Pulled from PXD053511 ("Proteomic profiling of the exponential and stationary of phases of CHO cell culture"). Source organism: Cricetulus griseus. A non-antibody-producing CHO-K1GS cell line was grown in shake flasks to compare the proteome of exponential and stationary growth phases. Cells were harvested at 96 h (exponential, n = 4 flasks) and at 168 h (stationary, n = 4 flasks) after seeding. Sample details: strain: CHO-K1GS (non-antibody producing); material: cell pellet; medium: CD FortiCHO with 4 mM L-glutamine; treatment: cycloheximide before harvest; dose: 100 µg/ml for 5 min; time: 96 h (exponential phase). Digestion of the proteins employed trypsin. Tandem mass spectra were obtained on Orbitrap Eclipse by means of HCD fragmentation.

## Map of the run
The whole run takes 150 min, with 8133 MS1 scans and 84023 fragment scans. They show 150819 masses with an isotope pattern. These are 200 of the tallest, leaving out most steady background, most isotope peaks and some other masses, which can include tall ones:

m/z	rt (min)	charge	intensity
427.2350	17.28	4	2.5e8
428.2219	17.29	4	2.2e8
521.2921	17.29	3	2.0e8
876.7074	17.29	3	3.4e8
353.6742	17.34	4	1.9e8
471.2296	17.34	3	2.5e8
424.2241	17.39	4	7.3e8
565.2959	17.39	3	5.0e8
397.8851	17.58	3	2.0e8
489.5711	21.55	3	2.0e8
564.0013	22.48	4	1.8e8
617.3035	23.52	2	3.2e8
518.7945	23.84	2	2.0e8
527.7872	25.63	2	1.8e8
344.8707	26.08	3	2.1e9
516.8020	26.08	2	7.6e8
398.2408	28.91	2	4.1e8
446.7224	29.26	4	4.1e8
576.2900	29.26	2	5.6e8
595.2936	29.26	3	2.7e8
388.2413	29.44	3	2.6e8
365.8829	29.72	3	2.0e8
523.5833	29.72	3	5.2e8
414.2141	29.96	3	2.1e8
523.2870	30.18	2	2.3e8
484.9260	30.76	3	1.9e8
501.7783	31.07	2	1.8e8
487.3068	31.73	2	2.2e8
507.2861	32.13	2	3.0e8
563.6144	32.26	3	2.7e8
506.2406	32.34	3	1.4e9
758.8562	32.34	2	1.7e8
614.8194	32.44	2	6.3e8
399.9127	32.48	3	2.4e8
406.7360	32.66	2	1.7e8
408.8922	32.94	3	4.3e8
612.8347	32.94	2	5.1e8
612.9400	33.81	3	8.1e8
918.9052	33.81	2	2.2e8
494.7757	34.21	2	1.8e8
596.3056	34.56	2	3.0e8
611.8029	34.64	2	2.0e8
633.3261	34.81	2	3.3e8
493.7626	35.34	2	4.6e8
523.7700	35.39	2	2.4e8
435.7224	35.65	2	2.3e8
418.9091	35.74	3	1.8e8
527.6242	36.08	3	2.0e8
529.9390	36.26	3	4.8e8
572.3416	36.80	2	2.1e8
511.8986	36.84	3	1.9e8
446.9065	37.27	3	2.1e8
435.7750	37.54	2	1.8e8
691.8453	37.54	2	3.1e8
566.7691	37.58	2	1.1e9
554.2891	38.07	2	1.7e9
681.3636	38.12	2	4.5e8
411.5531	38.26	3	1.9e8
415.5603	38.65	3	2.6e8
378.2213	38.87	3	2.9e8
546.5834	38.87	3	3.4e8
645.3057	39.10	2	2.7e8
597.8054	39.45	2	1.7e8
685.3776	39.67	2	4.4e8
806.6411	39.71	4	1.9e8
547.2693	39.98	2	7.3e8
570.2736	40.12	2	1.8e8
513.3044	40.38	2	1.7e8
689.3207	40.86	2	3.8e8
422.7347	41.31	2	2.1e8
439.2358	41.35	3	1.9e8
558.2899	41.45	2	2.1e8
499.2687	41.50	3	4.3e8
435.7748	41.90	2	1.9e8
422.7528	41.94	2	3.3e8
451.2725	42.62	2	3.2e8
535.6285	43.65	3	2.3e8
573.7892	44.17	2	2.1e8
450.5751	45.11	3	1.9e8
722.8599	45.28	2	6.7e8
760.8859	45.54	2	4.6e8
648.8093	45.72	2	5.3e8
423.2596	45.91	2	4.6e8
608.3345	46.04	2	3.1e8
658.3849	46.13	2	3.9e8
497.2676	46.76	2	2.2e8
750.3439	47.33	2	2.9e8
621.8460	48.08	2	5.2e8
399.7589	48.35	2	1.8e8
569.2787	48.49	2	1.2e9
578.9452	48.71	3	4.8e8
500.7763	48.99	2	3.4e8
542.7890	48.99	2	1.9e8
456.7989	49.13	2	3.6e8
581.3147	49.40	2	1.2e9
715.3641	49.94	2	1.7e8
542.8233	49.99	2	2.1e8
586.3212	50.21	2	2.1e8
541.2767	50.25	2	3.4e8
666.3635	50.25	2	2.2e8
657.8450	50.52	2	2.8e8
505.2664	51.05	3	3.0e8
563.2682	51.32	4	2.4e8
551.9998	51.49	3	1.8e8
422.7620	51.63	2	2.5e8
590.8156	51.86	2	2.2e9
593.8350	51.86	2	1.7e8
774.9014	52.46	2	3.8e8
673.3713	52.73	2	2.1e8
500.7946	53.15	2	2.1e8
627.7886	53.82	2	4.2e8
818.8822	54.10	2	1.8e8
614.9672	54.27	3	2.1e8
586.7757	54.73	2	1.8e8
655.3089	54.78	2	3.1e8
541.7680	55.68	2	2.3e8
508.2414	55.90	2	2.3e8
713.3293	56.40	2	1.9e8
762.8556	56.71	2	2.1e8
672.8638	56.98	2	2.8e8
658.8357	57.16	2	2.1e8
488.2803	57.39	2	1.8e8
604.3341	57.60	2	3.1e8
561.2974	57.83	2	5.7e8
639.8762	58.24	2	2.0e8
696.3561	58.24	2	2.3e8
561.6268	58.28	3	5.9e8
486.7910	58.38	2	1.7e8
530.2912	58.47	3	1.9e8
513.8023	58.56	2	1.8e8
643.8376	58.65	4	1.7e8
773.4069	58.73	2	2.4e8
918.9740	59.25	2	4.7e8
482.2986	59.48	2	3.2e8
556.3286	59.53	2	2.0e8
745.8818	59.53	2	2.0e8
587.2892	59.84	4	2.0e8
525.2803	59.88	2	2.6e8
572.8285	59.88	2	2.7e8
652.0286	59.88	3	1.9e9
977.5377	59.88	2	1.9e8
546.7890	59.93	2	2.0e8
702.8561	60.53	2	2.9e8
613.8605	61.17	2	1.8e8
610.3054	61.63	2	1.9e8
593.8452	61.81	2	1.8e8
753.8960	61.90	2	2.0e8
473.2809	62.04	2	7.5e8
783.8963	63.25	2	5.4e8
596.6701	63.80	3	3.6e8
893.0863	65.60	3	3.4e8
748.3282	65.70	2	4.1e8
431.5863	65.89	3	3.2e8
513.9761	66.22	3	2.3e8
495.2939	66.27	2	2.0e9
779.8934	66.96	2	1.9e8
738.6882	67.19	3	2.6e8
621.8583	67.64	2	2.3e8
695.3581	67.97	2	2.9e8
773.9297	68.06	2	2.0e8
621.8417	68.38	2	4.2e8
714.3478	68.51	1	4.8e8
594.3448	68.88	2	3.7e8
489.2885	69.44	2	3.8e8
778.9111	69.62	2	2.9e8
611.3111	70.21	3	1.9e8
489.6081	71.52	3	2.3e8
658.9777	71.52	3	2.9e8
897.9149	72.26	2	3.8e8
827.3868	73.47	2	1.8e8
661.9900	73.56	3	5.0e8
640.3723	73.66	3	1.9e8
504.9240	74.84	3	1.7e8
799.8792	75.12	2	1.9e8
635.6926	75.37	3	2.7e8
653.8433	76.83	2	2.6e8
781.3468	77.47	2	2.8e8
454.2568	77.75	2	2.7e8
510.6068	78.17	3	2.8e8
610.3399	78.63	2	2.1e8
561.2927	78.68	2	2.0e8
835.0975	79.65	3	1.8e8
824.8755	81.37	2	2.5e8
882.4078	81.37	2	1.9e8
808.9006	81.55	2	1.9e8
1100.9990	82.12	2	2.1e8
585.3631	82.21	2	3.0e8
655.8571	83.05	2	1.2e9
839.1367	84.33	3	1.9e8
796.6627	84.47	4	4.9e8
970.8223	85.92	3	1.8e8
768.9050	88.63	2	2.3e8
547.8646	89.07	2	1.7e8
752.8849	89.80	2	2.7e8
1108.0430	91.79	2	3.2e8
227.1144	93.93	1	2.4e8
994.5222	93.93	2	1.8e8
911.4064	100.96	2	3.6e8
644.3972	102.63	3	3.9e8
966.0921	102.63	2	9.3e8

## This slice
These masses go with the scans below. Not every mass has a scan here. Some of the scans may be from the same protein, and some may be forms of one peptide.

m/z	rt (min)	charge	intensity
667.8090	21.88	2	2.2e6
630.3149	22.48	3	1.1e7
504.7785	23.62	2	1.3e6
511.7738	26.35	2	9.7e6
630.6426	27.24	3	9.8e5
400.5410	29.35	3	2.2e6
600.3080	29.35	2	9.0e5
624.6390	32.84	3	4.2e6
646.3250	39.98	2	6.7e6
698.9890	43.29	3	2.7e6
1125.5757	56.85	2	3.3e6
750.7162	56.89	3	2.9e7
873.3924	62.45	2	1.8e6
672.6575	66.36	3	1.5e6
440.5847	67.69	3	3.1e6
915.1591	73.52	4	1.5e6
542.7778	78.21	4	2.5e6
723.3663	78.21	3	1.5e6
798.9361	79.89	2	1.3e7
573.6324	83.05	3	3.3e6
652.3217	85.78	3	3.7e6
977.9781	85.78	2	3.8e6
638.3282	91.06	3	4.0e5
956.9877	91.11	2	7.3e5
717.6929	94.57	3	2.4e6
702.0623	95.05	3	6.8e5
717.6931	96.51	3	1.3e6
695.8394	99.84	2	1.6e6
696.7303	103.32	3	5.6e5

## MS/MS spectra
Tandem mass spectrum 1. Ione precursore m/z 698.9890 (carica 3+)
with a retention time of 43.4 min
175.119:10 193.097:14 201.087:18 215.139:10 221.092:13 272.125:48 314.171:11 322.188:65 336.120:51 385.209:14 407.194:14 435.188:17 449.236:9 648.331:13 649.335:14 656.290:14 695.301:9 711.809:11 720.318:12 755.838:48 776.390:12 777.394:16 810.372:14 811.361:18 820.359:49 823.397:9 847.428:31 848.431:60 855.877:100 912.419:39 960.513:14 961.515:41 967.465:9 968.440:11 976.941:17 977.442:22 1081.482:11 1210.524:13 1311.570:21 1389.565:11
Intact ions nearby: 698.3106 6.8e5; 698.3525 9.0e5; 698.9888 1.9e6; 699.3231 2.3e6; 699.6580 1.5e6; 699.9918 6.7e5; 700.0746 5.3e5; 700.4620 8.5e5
Possible peptides:
#1 AAELAEAQTEEEKEEDFR 99%
Source protein: WD repeat and HMG-box DNA-binding protein 1 (Wdhd1, A0A9J7J6Y6)
Ion assignments: 175.119 is y1; 322.188 is y2; 695.301 is y5; 823.397 is y6; 1081.482 is y8; 1210.524 is y9; 1311.570 is y10; 656.290 is y10++; 720.318 is y11++; 755.838 is y12++; 820.359 is y13++; 855.877 is y14++; 912.419 is y15++; 976.941 is y16++; 272.125 is b3; 385.209 is b4; 711.809 is y11-NH3++; 811.361 is y13-H2O++; 201.087 is internal AE; 314.171 is internal AEL; 977.442 is y16++ iso1
Probably mixed in: GYDVIAQAQSGTGK (2+), giving 221.092 is b2; 336.120 is b3; 435.188 is b4; 449.236 is y5; 648.331 is y7; 776.390 is y8; 847.428 is y9; 960.513 is y10

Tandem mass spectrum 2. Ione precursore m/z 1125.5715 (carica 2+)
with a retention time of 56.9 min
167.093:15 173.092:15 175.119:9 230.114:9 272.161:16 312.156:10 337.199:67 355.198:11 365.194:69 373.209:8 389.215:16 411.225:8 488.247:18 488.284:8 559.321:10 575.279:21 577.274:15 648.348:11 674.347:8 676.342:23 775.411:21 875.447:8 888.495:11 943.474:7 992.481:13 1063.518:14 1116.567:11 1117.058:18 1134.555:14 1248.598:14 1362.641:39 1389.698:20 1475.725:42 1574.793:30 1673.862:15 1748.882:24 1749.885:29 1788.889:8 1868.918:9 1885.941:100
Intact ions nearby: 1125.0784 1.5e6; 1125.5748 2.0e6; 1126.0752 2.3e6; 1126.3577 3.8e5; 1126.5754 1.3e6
Possible peptides:
#1 VAGHPDVVINNAAGNFVSPSER 99%
Source protein: 2,4-dienoyl-CoA reductase [(3E)-enoyl-CoA-producing], mitochondrial (Decr1, A0A8C2MHH5)
Ion assignments: 175.119 is y1; 488.247 is y4; 575.279 is y5; 674.347 is y6; 992.481 is y9; 1063.518 is y10; 1134.555 is y11; 1248.598 is y12; 1362.641 is y13; 1475.725 is y14; 1574.793 is y15; 1673.862 is y16; 1788.889 is y17; 1885.941 is y18; 943.474 is y18++; 365.194 is b4; 577.274 is b6; 676.342 is b7; 775.411 is b8; 888.495 is b9; 1868.918 is y18-NH3; 337.199 is a4; 648.348 is a7; 1117.058 is parent-NH3++; 312.156 is internal PDV; 411.225 is internal PDVV

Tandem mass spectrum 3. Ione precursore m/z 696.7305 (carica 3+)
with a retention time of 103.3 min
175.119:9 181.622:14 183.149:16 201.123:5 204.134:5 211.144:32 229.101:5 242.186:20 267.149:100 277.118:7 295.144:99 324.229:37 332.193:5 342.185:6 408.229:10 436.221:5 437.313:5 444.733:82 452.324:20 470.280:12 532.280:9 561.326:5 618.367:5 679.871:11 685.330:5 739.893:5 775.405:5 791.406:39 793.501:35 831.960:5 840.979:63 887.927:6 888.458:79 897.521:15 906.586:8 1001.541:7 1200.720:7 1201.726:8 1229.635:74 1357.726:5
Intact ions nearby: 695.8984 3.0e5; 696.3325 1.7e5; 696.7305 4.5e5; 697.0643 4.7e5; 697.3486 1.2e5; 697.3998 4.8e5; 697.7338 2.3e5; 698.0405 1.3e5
Possible peptides:
#1 FFLPLLKPMLPPNTFQGK 99%
Source protein: 2,4-dienoyl-CoA reductase [(3E)-enoyl-CoA-producing], mitochondrial (Decr1, A0A8C2MHH5)
Ion assignments: 204.134 is y2; 332.193 is y3; 791.406 is y7; 888.458 is y8; 444.733 is y8++; 1001.541 is y9; 1229.635 is y11; 1357.726 is y12; 840.979 is y15++; 897.521 is y16++; 295.144 is b2; 408.229 is b3; 618.367 is b5; 1200.720 is b10; 436.221 is y8-NH3++; 267.149 is a2; 183.149 is internal LP-CO; 211.144 is internal LP; 229.101 is internal PM; 242.186 is internal LK; 324.229 is internal LPL; 342.185 is internal PML; 437.313 is internal LPLL; 452.324 is internal PLLK; 470.280 is internal LKPM; 685.330 is internal PPNTFQ; 1201.726 is b10 iso1

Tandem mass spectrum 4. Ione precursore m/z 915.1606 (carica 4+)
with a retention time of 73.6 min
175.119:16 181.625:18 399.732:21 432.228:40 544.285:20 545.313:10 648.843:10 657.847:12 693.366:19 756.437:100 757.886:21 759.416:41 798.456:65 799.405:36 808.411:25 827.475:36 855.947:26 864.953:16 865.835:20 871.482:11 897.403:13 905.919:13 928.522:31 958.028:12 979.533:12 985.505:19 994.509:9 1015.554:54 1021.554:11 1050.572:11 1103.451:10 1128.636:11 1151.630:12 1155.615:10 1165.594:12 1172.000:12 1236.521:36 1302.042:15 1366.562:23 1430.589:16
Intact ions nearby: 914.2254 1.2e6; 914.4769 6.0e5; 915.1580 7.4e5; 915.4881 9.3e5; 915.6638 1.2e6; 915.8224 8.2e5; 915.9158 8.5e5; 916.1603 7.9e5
Possible peptides:
#1 KSGTPEEDDSGVEVYYREGEDEMEQPGVLPMGK 90%
Source protein: Protein RRP5 homolog (Pdcd11, A0A061IFF9)
Ion assignments: 432.228 is y4; 545.313 is y5; 798.456 is y8; 399.732 is y8++; 1103.451 is b11; 1172.000 is b21++; 1236.521 is b22++; 1302.042 is b23++; 1366.562 is b24++; 1430.589 is b25++

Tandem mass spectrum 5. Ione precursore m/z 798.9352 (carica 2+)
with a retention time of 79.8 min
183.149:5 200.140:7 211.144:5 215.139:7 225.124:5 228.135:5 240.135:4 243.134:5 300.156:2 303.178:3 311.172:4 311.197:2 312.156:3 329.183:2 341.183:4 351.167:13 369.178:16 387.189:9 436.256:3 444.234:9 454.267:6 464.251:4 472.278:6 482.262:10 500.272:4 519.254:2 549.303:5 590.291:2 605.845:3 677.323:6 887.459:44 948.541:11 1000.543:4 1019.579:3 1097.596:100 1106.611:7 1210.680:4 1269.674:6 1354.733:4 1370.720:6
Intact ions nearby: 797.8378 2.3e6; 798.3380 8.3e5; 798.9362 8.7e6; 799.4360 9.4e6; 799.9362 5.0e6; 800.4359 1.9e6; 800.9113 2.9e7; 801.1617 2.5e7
Possible peptides:
#1 ELGSLPLPLSASEQR 99%
Source protein: Syntaxin-12 (Stx12, G3H204)
Ion assignments: 303.178 is y2; 519.254 is y4; 590.291 is y5; 677.323 is y6; 887.459 is y8; 444.234 is y8++; 1000.543 is y9; 1097.596 is y10; 549.303 is y10++; 1210.680 is y11; 605.845 is y11++; 1354.733 is y13; 243.134 is b2; 300.156 is b3; 387.189 is b4; 500.272 is b5; 225.124 is b2-H2O; 369.178 is b4-H2O; 482.262 is b5-H2O; 215.139 is a2; 472.278 is a5; 183.149 is internal LP-CO; 211.144 is internal LP

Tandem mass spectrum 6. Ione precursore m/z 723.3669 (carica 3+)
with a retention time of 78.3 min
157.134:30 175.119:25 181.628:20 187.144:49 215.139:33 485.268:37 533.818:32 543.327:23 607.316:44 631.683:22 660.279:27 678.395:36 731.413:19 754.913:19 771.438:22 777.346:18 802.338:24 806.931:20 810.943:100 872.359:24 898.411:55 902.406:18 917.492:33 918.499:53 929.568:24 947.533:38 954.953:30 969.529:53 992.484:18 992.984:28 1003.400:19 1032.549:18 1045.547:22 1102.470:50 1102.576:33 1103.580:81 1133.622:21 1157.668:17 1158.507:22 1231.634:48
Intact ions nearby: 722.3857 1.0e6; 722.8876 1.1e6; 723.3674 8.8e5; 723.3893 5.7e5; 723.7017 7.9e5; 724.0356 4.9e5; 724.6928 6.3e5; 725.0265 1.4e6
Possible peptides:
#1 C[Carbamidomethyl]DIRDPDMVHNTVLELIK 90%
Source protein: 2,4-dienoyl-CoA reductase [(3E)-enoyl-CoA-producing], mitochondrial (Decr1, A0A8C2MHH5)
Ion assignments: 187.144 is y3++; 929.568 is y8; 533.818 is y9++; 754.913 is y13++; 631.683 is y16+++; 660.279 is b5; 872.359 is b7; 1003.400 is b8; 1102.470 is b9; 777.346 is b13++; 898.411 is b15++; 954.953 is b16++

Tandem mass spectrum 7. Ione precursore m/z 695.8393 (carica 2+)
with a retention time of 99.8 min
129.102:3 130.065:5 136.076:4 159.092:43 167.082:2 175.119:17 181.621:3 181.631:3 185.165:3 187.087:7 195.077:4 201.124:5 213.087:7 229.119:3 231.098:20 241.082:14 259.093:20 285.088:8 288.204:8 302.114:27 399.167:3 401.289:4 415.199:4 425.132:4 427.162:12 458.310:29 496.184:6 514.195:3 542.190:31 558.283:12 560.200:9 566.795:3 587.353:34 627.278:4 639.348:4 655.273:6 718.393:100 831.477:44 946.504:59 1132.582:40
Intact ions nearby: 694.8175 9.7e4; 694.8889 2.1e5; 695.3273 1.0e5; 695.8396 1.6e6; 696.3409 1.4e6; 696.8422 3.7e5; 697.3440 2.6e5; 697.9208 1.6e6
Possible peptides:
#1 EEWDIMEGLIR 99%
Source protein: 2,4-dienoyl-CoA reductase [(3E)-enoyl-CoA-producing], mitochondrial (Decr1, A0A8C2MHH5)
Ion assignments: 175.119 is y1; 288.204 is y2; 401.289 is y3; 458.310 is y4; 587.353 is y5; 718.393 is y6; 831.477 is y7; 946.504 is y8; 1132.582 is y9; 566.795 is y9++; 259.093 is b2; 560.200 is b4; 558.283 is y9-NH3++; 241.082 is b2-H2O; 427.162 is b3-H2O; 542.190 is b4-H2O; 655.273 is b5-H2O; 231.098 is a2; 201.124 is internal DI-CO; 229.119 is internal DI; 302.114 is internal WD; 415.199 is internal WDI; 159.092 is Imm-W

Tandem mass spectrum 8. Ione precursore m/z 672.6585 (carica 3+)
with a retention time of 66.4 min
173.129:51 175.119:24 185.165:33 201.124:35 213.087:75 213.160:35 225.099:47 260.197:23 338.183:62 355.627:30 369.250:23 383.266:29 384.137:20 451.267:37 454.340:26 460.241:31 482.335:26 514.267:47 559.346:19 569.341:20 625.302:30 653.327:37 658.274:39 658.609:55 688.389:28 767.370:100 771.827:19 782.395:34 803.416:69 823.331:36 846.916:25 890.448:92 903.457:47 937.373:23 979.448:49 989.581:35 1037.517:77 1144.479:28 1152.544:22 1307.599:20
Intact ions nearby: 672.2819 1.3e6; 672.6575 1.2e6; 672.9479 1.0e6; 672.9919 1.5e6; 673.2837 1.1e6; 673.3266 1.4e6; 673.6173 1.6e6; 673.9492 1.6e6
Possible peptides:
#1 SHILSDNPDFSDEADIIK 99%
Source protein: WD repeat and HMG-box DNA-binding protein 1 (Wdhd1, A0A9J7J6Y6)
Ion assignments: 260.197 is y2; 559.346 is y5; 688.389 is y6; 803.416 is y7; 890.448 is y8; 1037.517 is y9; 1152.544 is y10; 625.302 is y11++; 225.099 is b2; 338.183 is b3; 451.267 is b4; 653.327 is b6; 767.370 is b7; 979.448 is b9; 173.129 is internal LS-CO; 201.124 is internal LS; 213.087 is internal PD

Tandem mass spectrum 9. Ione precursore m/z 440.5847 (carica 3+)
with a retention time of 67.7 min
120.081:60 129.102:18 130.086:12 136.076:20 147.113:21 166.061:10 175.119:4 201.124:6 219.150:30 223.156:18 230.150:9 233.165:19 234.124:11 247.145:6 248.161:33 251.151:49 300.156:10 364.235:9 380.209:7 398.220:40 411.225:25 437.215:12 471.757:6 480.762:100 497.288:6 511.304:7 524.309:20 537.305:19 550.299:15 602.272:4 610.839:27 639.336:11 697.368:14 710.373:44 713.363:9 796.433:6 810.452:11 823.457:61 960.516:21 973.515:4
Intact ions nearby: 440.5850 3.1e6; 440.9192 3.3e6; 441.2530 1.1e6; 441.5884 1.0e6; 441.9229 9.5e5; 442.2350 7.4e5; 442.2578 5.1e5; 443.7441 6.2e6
Possible peptides:
#1 VFLHLADIYTK 99%
Source protein: Protein RRP5 homolog (Pdcd11, A0A061IFF9)
Ion assignments: 147.113 is y1; 248.161 is y2; 411.225 is y3; 524.309 is y4; 639.336 is y5; 710.373 is y6; 823.457 is y7; 960.516 is y8; 480.762 is y8++; 537.305 is y9++; 610.839 is y10++; 247.145 is b2; 497.288 is b4; 796.433 is b7; 129.102 is y1-H2O; 130.086 is y1-NH3; 230.150 is y2-H2O; 471.757 is y8-H2O++; 219.150 is a2; 223.156 is internal LH-CO; 251.151 is internal LH; 300.156 is internal LAD; 364.235 is internal LHL; 398.220 is internal FLH; 437.215 is internal HLAD; 511.304 is internal FLHL; 120.081 is Imm-F; 136.076 is Imm-Y

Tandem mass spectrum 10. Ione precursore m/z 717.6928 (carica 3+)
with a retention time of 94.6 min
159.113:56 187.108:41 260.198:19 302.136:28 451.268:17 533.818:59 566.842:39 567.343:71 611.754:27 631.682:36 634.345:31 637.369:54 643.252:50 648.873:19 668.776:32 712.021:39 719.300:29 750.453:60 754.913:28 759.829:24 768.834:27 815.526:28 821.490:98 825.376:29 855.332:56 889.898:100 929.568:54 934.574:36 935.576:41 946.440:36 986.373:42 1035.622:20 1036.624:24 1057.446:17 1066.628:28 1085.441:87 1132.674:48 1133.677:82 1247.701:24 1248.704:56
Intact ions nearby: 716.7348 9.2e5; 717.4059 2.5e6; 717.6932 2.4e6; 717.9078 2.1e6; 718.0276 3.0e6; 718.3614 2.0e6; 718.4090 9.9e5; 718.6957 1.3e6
Relative to scan 6, this peptide measures about 17.02 Da lighter. Recurring here: scan 6's y8, y9++, y13++ and y16+++. Shifted by that mass, divided by the ion's charge: scan 6's b5 to 643.252, b7 to 855.332, b8 to 986.373, b9 to 1085.441, b13++ to 768.834.
Possible peptides:
#1 C[Pyro-carbamidomethyl]DIRDPDMVHNTVLELIK 70%
Source protein: 2,4-dienoyl-CoA reductase [(3E)-enoyl-CoA-producing], mitochondrial (Decr1, A0A8C2MHH5), if the peptide is right
Ion assignments: 260.198 is y2; 815.526 is y7; 929.568 is y8; 1066.628 is y9; 533.818 is y9++; 648.873 is y11++; 754.913 is y13++; 631.682 is y16+++; 643.252 is b5; 855.332 is b7; 986.373 is b8; 1085.441 is b9; 611.754 is b10++; 668.776 is b11++; 719.300 is b12++; 768.834 is b13++; 825.376 is b14++; 889.898 is b15++; 946.440 is b16++; 759.829 is b13-H2O++; 1057.446 is a9; 712.021 is parent-NH3+++

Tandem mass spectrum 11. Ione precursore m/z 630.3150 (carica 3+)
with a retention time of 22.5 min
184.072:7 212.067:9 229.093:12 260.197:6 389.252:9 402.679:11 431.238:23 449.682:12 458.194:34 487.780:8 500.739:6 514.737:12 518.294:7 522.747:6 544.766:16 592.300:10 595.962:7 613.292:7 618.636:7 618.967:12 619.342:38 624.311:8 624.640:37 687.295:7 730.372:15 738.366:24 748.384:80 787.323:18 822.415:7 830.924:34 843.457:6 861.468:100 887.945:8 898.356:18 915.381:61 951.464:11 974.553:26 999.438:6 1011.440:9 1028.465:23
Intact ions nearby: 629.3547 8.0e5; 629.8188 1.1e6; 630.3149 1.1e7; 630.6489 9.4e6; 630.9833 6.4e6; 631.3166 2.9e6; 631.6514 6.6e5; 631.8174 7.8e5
Possible peptides:
#1 NNGKDEEQILETENKK 99%
Source protein: B-cell receptor-associated protein (Bcap29, A0A9J7G0D9)
Ion assignments: 389.252 is y3; 518.294 is y4; 619.342 is y5; 748.384 is y6; 861.468 is y7; 431.238 is y7++; 974.553 is y8; 487.780 is y8++; 738.366 is y12++; 830.924 is y14++; 887.945 is y15++; 592.300 is y15+++; 229.093 is b2; 787.323 is b7; 915.381 is b8; 458.194 is b8++; 1028.465 is b9; 514.737 is b9++; 730.372 is y6-H2O; 843.457 is y7-H2O; 822.415 is y14-NH3++; 212.067 is b2-NH3; 898.356 is b8-NH3; 449.682 is b8-NH3++; 1011.440 is b9-NH3; 624.311 is parent-H2O+++; 624.640 is parent-NH3+++

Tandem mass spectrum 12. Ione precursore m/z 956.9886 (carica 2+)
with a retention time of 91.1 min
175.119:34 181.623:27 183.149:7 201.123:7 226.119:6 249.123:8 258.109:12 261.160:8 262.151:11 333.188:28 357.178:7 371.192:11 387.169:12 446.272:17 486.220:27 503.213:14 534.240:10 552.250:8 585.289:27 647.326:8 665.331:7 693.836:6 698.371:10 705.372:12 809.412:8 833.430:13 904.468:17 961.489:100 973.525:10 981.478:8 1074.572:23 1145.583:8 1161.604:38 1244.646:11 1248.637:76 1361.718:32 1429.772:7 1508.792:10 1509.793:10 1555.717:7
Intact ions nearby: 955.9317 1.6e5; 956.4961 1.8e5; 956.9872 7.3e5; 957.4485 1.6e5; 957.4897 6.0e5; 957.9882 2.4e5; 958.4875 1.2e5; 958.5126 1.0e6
Possible peptides:
#1 AMTTFLSSLGAQC[Carbamidomethyl]VIASR 99%
Source protein: 2,4-dienoyl-CoA reductase [(3E)-enoyl-CoA-producing], mitochondrial (Decr1, A0A8C2MHH5)
Ion assignments: 175.119 is y1; 262.151 is y2; 333.188 is y3; 446.272 is y4; 705.372 is y6; 833.430 is y7; 904.468 is y8; 961.489 is y9; 1074.572 is y10; 1161.604 is y11; 1248.637 is y12; 1361.718 is y13; 1508.792 is y14; 552.250 is b5; 665.331 is b6; 387.169 is b4-H2O; 534.240 is b5-H2O; 647.326 is b6-H2O; 201.123 is internal LS; 249.123 is internal TF; 261.160 is internal FL; 1509.793 is y14 iso1

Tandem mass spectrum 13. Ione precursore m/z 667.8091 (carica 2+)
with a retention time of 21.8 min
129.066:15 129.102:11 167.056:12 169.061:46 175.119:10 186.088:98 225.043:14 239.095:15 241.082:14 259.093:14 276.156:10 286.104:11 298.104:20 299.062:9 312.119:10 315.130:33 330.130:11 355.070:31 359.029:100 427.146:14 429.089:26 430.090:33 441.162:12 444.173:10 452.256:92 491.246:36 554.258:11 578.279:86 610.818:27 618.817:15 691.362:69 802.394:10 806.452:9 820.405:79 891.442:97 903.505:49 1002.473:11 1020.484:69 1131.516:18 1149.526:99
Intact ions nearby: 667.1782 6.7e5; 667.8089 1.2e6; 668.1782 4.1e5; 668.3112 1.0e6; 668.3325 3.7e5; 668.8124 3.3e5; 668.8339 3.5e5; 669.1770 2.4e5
Possible peptides:
#1 GQEEAELSSQEK 99%
Source protein: Protein RRP5 homolog (Pdcd11, A0A061IFF9)
Ion assignments: 276.156 is y2; 491.246 is y4; 578.279 is y5; 691.362 is y6; 820.405 is y7; 891.442 is y8; 1020.484 is y9; 1149.526 is y10; 186.088 is b2; 315.130 is b3; 444.173 is b4; 129.102 is y1-H2O; 802.394 is y7-H2O; 1002.473 is y9-H2O; 1131.516 is y10-H2O; 169.061 is b2-NH3; 298.104 is b3-NH3; 427.146 is b4-NH3; 241.082 is internal EE-H2O; 259.093 is internal EE; 312.119 is internal EEA-H2O; 330.130 is internal EEA

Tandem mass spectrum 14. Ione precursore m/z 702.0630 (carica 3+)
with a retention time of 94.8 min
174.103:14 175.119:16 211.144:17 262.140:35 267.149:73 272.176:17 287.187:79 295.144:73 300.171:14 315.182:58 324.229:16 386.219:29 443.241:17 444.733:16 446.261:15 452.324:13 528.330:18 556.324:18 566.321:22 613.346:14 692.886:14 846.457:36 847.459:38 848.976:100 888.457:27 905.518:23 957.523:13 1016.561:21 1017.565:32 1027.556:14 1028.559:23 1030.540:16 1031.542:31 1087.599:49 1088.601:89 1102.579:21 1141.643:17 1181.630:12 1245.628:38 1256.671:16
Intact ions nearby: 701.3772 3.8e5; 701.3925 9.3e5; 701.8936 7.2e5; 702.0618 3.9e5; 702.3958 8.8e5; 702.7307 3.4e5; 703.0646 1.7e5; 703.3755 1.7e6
Compared with scan 3, the neutral mass is about 16.00 Da heavier. Recurring here: that scan's b2, y8 and y8++. Shifted by that mass, divided by the ion's charge: scan 3's y11 to 1245.628, y15++ to 848.976, y16++ to 905.518.
Possible peptides:
#1 FFLPLLKPM[Oxidation]LPPNTFQGK 60%
Source protein: 2,4-dienoyl-CoA reductase [(3E)-enoyl-CoA-producing], mitochondrial (Decr1, A0A8C2MHH5), if the peptide is right
Ion assignments: 888.457 is y8; 444.733 is y8++; 1245.628 is y11; 848.976 is y15++; 566.321 is y15+++; 905.518 is y16++; 295.144 is b2; 1181.630 is y11-CH4SO; 267.149 is a2; 324.229 is internal LPL; 452.324 is internal PLLK

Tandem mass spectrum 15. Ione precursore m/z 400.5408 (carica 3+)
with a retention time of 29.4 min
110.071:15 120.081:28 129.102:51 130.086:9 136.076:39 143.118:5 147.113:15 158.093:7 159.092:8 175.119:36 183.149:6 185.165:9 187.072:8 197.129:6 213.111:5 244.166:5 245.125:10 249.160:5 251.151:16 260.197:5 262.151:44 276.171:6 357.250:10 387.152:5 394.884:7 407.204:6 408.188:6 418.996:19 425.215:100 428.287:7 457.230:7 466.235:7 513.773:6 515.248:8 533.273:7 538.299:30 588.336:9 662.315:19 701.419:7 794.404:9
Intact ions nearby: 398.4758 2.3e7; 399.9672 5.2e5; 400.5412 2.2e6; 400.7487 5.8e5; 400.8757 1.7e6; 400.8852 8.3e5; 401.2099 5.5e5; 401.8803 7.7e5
Possible peptides:
#1 FKEAGELYSR 98%
Source protein: Protein RRP5 homolog (Pdcd11, A0A061IFF9)
Ion assignments: 175.119 is y1; 262.151 is y2; 425.215 is y3; 213.111 is y3++; 538.299 is y4; 276.171 is b2; 533.273 is b5; 662.315 is b6; 158.093 is y1-NH3; 245.125 is y2-NH3; 407.204 is y3-H2O; 408.188 is y3-NH3; 187.072 is internal GE; 387.152 is internal EAGE; 120.081 is Imm-F; 136.076 is Imm-Y

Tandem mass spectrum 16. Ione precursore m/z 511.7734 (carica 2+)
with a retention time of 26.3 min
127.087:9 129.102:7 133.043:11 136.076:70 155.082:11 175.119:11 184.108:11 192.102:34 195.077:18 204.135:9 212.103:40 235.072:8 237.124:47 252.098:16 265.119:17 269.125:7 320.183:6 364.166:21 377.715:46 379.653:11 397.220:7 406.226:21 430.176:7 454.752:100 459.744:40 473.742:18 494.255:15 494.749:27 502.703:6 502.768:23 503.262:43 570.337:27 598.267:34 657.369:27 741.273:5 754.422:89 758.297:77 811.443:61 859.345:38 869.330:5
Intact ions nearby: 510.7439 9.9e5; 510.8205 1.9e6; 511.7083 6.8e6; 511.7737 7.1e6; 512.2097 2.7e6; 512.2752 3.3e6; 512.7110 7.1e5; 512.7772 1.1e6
Possible peptides:
#1 NPGPSGPQLR 99%
Source protein: Syntaxin-12 (Stx12, G3H204)
Ion assignments: 175.119 is y1; 570.337 is y5; 657.369 is y6; 754.422 is y7; 377.715 is y7++; 811.443 is y8; 406.226 is y8++; 454.752 is y9++; 212.103 is b2; 269.125 is b3; 320.183 is y6-H2O++; 397.220 is y8-H2O++; 195.077 is b2-NH3; 252.098 is b3-NH3; 184.108 is a2; 502.768 is parent-H2O++; 503.262 is parent-NH3++; 127.087 is internal PG-CO; 155.082 is internal PG
Probably mixed in: YTC[Carbamidomethyl]SFC[Carbamidomethyl]GK (2+), giving 204.135 is y2; 265.119 is b2; 364.166 is y3; 598.267 is y5; 758.297 is y6; 859.345 is y7

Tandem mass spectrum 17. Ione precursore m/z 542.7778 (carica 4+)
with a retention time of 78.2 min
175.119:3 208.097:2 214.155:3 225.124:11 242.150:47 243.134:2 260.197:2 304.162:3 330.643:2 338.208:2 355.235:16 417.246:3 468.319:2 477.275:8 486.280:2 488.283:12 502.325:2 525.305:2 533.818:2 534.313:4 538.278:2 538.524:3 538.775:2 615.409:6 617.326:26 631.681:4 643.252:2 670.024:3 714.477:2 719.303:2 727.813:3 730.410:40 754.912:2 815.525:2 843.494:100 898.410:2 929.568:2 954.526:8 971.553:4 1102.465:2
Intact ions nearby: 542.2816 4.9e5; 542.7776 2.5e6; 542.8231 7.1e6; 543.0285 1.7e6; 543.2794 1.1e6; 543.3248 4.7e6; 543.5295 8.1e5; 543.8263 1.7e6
The same neutral mass as scan 6, at another charge and at about the same time. The peaks in common include that scan's b9, b15++, y8, y9++, y13++ and y16+++.
Possible peptides:
#1 C[Carbamidomethyl]DIRDPDMVHNTVLELIK 90%
Source protein: 2,4-dienoyl-CoA reductase [(3E)-enoyl-CoA-producing], mitochondrial (Decr1, A0A8C2MHH5)
Ion assignments: 260.197 is y2; 502.325 is y4; 615.409 is y5; 714.477 is y6; 815.525 is y7; 929.568 is y8; 533.818 is y9++; 754.912 is y13++; 631.681 is y16+++; 670.024 is y17+++; 330.643 is b5++; 1102.465 is b9; 727.813 is b12++; 898.410 is b15++; 525.305 is y9-NH3++; 643.252 is b5-NH3; 719.303 is b12-NH3++; 538.278 is parent-H2O++++; 538.524 is parent-NH3++++; 538.775 is parent-NH3++++ iso1
Probably mixed in: LQLLEALER (2+), giving 175.119 is y1; 242.150 is b2; 304.162 is y2; 355.235 is b3; 417.246 is y3; 468.319 is b4; 488.283 is y4; 617.326 is y5; 730.410 is y6; 843.494 is y7; 971.553 is y8

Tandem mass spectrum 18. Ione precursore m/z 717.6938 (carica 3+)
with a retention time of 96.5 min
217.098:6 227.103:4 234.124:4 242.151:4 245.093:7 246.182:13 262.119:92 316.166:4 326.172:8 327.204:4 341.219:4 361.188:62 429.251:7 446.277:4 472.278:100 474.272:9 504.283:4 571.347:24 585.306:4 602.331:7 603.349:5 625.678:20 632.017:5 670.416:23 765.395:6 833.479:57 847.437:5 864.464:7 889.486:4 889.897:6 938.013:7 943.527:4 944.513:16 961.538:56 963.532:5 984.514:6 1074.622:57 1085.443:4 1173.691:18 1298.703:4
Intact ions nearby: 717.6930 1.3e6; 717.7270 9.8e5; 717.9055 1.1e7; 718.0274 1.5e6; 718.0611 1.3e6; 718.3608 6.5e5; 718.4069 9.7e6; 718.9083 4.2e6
Possible peptides: no confident match

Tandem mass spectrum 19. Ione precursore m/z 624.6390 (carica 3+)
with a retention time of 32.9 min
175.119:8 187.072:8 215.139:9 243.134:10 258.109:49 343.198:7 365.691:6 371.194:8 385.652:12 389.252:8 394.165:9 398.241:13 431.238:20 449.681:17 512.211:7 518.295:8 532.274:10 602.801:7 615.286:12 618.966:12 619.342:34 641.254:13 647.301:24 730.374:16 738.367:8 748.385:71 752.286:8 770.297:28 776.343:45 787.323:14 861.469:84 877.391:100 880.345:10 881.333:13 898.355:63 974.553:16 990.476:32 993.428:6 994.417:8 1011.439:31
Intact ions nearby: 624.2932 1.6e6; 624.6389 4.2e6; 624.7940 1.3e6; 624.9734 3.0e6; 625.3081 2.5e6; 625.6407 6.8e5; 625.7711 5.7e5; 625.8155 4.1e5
Possible peptides:
#1 N[Ammonia-loss]NGKDEEQILETENKK 35%
#2 NN[Ammonia-loss]GKDEEQILETENKK 35%
These differ only in where the modification sits.
Source protein: B-cell receptor-associated protein (Bcap29, A0A9J7G0D9), if the peptide is right
Ion assignments (best match): 389.252 is y3; 518.295 is y4; 619.342 is y5; 748.385 is y6; 861.469 is y7; 431.238 is y7++; 974.553 is y8; 738.367 is y12++; 512.211 is b5; 641.254 is b6; 770.297 is b7; 385.652 is b7++; 898.355 is b8; 449.681 is b8++; 1011.439 is b9; 730.374 is y6-H2O; 365.691 is y6-H2O++; 752.286 is b7-H2O; 880.345 is b8-H2O; 881.333 is b8-NH3; 993.428 is b9-H2O; 994.417 is b9-NH3; 618.966 is parent-NH3+++; 215.139 is internal LE-CO; 243.134 is internal LE; 258.109 is internal EQ; 371.194 is internal EQI

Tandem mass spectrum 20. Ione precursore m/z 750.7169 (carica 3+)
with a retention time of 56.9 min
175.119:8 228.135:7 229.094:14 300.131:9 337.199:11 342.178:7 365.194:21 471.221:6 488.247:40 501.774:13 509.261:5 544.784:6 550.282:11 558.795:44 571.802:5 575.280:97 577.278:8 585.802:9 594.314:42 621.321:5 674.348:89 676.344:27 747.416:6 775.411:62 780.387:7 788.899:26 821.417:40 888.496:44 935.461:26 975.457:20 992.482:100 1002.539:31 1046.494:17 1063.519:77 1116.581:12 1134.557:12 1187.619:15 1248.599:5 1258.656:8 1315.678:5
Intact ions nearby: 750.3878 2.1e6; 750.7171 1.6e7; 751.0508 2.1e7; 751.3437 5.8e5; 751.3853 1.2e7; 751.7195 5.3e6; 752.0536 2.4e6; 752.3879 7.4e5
Same neutral mass as scan 2, at another charge and at about the same time. The peaks in common include that scan's y1, y4, y5, y6, y9, y10, y11 and y12.
Possible peptides:
#1 VAGHPDVVINNAAGNFVSPSER 99%
Source protein: 2,4-dienoyl-CoA reductase [(3E)-enoyl-CoA-producing], mitochondrial (Decr1, A0A8C2MHH5)
Ion assignments: 175.119 is y1; 488.247 is y4; 575.280 is y5; 674.348 is y6; 821.417 is y7; 935.461 is y8; 992.482 is y9; 1063.519 is y10; 1134.557 is y11; 1248.599 is y12; 228.135 is b3; 365.194 is b4; 577.278 is b6; 676.344 is b7; 775.411 is b8; 888.496 is b9; 1002.539 is b10; 501.774 is b10++; 1116.581 is b11; 558.795 is b11++; 1187.619 is b12; 594.314 is b12++; 1258.656 is b13; 1315.678 is b14; 788.899 is b16++; 471.221 is y4-NH3; 975.457 is y9-NH3; 1046.494 is y10-NH3; 550.282 is b11-NH3++; 585.802 is b12-NH3++; 621.321 is b13-NH3++; 780.387 is b16-NH3++; 337.199 is a4; 747.416 is a8; 229.094 is internal NN; 300.131 is internal NNA; 342.178 is internal INN

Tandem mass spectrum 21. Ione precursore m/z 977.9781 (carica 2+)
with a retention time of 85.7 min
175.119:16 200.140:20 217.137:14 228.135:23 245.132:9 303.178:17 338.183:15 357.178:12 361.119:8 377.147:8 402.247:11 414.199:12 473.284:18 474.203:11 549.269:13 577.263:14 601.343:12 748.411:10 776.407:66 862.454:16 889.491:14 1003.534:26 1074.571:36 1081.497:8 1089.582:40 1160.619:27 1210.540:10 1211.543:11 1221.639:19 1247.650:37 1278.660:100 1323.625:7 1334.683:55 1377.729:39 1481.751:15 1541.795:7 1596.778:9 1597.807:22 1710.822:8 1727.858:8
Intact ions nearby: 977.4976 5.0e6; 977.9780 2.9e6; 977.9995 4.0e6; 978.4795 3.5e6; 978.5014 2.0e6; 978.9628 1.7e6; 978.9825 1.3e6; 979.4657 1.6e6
Possible peptides:
#1 LMNDFSSALNNFQAVQR 99%
Source protein: Syntaxin-12 (Stx12, G3H204)
Ion assignments: 175.119 is y1; 303.178 is y2; 402.247 is y3; 473.284 is y4; 601.343 is y5; 748.411 is y6; 862.454 is y7; 1089.582 is y9; 1160.619 is y10; 1247.650 is y11; 1334.683 is y12; 1481.751 is y13; 1596.778 is y14; 1710.822 is y15; 245.132 is b2; 474.203 is b4; 217.137 is a2; 361.119 is internal MND; 377.147 is internal NDF
Probably mixed in: NLEGYVGFANLPNQVYR (2+), giving 228.135 is b2; 338.183 is y2; 357.178 is b3; 414.199 is b4; 577.263 is b5; 776.407 is y6; 889.491 is y7; 1003.534 is y8; 1074.571 is y9; 1221.639 is y10; 1278.660 is y11; 1377.729 is y12; 1597.807 is y14

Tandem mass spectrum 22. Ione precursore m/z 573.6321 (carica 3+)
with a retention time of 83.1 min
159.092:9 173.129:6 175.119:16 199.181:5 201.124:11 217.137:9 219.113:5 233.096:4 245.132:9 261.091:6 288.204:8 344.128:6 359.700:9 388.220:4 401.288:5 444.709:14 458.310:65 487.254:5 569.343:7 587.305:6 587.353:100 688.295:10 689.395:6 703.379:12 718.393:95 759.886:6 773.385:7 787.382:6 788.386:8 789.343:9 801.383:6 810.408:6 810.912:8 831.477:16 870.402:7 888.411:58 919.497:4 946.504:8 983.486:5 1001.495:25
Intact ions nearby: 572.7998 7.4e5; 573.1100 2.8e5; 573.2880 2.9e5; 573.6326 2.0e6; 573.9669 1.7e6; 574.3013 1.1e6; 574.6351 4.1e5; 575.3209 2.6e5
Compared with scan 7, this peptide measures about 328.21 Da heavier. The peaks in common include that scan's y1, y2, y3, y4, y5, y6, y7 and y8. Moved by the same mass: that scan's b2 to 587.305 (b5 here), b4 to 888.411 (b7 here).
Possible peptides:
#1 VTKEEWDIMEGLIR 99%
Source protein: 2,4-dienoyl-CoA reductase [(3E)-enoyl-CoA-producing], mitochondrial (Decr1, A0A8C2MHH5)
Ion assignments: 175.119 is y1; 288.204 is y2; 401.288 is y3; 458.310 is y4; 587.353 is y5; 718.393 is y6; 359.700 is y6++; 831.477 is y7; 946.504 is y8; 759.886 is y12++; 810.408 is y13++; 201.124 is b2; 587.305 is b5; 773.385 is b6; 888.411 is b7; 444.709 is b7++; 1001.495 is b8; 569.343 is y5-H2O; 870.402 is b7-H2O; 983.486 is b8-H2O; 173.129 is a2; 217.137 is internal IM-CO; 233.096 is internal ME-CO; 245.132 is internal IM; 261.091 is internal ME; 159.092 is Imm-W; 810.912 is y13++ iso1

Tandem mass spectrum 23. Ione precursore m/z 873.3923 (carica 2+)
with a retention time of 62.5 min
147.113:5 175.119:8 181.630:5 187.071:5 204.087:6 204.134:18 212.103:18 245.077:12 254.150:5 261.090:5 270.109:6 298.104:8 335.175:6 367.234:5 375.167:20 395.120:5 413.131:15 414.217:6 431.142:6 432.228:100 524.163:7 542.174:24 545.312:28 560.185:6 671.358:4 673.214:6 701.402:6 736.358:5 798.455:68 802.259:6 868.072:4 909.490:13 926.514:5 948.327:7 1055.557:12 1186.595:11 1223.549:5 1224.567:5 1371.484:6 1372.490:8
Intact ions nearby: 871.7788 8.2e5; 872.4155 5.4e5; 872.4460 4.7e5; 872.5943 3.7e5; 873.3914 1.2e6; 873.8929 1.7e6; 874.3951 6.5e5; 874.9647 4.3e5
Compared with scan 4, the neutral mass is about 1911.84 Da lighter. Recurring here: scan 4's y4, y5 and y8.
Possible peptides:
#1 EGEDEMEQPGVLPMGK 99%
Source protein: Protein RRP5 homolog (Pdcd11, A0A061IFF9)
Ion assignments: 147.113 is y1; 204.134 is y2; 335.175 is y3; 432.228 is y4; 545.312 is y5; 701.402 is y7; 798.455 is y8; 926.514 is y9; 1055.557 is y10; 1186.595 is y11; 187.071 is b2; 431.142 is b4; 560.185 is b5; 948.327 is b8; 414.217 is y4-H2O; 909.490 is y9-NH3; 298.104 is b3-H2O; 413.131 is b4-H2O; 542.174 is b5-H2O; 673.214 is b6-H2O; 802.259 is b7-H2O; 245.077 is internal ED; 254.150 is internal PGV; 261.090 is internal EM; 367.234 is internal PGVL

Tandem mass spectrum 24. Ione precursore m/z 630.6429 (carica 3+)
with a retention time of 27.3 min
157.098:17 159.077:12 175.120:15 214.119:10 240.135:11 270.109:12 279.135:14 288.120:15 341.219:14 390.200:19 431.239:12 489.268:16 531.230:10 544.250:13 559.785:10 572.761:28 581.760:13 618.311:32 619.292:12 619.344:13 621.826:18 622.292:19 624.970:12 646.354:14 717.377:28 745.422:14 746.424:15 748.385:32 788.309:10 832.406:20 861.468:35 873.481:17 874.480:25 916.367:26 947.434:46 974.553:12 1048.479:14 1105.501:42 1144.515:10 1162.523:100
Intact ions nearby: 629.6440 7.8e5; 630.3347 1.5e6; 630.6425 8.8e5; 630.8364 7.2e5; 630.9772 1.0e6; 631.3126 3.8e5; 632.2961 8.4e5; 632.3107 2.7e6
Relative to scan 11, this peptide measures about 0.98 Da heavier. The peaks in common include that scan's y5, y6, y7, y7++ and y8. Moved by the same mass: that scan's b7 to 788.309, b8 to 916.367.
Possible peptides:
#1 NN[Deamidated]GKDEEQILETENKK 75%
#2 N[Deamidated]NGKDEEQILETENKK 10%
These differ only in where the modification sits.
Source protein: B-cell receptor-associated protein (Bcap29, A0A9J7G0D9)
Ion assignments (best match): 619.344 is y5; 748.385 is y6; 861.468 is y7; 431.239 is y7++; 974.553 is y8; 788.309 is b7; 916.367 is b8; 624.970 is parent-NH3+++

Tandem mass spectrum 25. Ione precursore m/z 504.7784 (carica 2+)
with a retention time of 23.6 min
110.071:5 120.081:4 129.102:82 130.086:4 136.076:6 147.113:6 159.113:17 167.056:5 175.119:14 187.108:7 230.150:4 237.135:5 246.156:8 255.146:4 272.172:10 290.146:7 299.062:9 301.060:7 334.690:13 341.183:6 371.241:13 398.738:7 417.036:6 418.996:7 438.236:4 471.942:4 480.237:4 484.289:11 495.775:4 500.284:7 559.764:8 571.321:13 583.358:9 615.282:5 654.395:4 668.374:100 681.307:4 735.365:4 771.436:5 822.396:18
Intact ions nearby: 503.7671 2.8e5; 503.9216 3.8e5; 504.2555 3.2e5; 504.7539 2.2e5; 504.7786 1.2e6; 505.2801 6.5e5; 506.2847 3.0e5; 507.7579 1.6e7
Possible peptides:
#1 [Gln->pyro-Glu]-QTKPAEVPR 99%
Source protein: Protein RRP5 homolog (Pdcd11, A0A061IFF9)
Ion assignments: 175.119 is y1; 272.172 is y2; 371.241 is y3; 500.284 is y4; 571.321 is y5; 668.374 is y6; 334.690 is y6++; 398.738 is y7++; 341.183 is b3; 438.236 is b4; 255.146 is y2-NH3; 495.775 is parent-H2O++; 230.150 is internal TK

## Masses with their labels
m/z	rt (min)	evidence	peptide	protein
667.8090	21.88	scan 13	GQEEAELSSQEK	Pdcd11
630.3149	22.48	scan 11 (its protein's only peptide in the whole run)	NNGKDEEQILETENKK	Bcap29 (rests on one peptide)
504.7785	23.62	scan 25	[Gln->pyro-Glu]-QTKPAEVPR	Pdcd11
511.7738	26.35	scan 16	NPGPSGPQLR	Stx12
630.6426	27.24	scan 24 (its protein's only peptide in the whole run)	NN[Deamidated]GKDEEQILETENKK (site uncertain)	Bcap29 (rests on one peptide)
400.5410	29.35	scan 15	FKEAGELYSR	Pdcd11
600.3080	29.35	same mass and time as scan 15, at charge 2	FKEAGELYSR	Pdcd11
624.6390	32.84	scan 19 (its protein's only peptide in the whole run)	N[Ammonia-loss]NGKDEEQILETENKK (only a guess)	Bcap29, if the peptide is right (rests on one peptide)
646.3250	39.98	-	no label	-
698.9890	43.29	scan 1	AAELAEAQTEEEKEEDFR	Wdhd1
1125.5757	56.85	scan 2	VAGHPDVVINNAAGNFVSPSER	Decr1
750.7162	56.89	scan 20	VAGHPDVVINNAAGNFVSPSER	Decr1
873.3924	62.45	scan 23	EGEDEMEQPGVLPMGK	Pdcd11
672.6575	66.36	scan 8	SHILSDNPDFSDEADIIK	Wdhd1
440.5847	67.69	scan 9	VFLHLADIYTK	Pdcd11
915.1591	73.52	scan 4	KSGTPEEDDSGVEVYYREGEDEMEQPGVLPMGK	Pdcd11
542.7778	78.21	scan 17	C[Carbamidomethyl]DIRDPDMVHNTVLELIK	Decr1
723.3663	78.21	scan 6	C[Carbamidomethyl]DIRDPDMVHNTVLELIK	Decr1
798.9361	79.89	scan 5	ELGSLPLPLSASEQR	Stx12
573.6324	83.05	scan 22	VTKEEWDIMEGLIR	Decr1
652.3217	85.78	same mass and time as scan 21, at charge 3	LMNDFSSALNNFQAVQR	Stx12
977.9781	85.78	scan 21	LMNDFSSALNNFQAVQR	Stx12
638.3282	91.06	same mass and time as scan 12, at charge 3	AMTTFLSSLGAQC[Carbamidomethyl]VIASR	Decr1
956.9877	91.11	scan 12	AMTTFLSSLGAQC[Carbamidomethyl]VIASR	Decr1
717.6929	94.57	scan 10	C[Pyro-carbamidomethyl]DIRDPDMVHNTVLELIK (uncertain)	Decr1, if the peptide is right
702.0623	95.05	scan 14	FFLPLLKPM[Oxidation]LPPNTFQGK (uncertain)	Decr1, if the peptide is right
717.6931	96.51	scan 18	no label	-
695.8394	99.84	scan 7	EEWDIMEGLIR	Decr1
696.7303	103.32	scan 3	FFLPLLKPMLPPNTFQGK	Decr1

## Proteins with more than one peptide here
- Scans 1 and 8: 2 peptides of WD repeat and HMG-box DNA-binding protein 1 (Wdhd1, A0A9J7J6Y6). These scans cover residues 818-835 and 1028-1045 of its 1123 residues.
- Scans 2, 3, 6, 7, 12, 17, 20 and 22: 6 peptides of 2,4-dienoyl-CoA reductase [(3E)-enoyl-CoA-producing], mitochondrial (Decr1, A0A8C2MHH5). These scans cover residues 43-60, 74-91, 116-155 and 317-330 of its 335 residues. Scans 10 and 14 may belong here too.
- Scans 4, 9, 13, 15, 23 and 25: 6 peptides of Protein RRP5 homolog (Pdcd11, A0A061IFF9). These scans cover residues 1448-1459, 1488-1529, 1692-1702 and 1706-1715 of its 1870 residues.
- Scans 5, 16 and 21: 3 peptides of Syntaxin-12 (Stx12, G3H204). These scans cover residues 11-20, 83-97 and 106-122 of its 274 residues.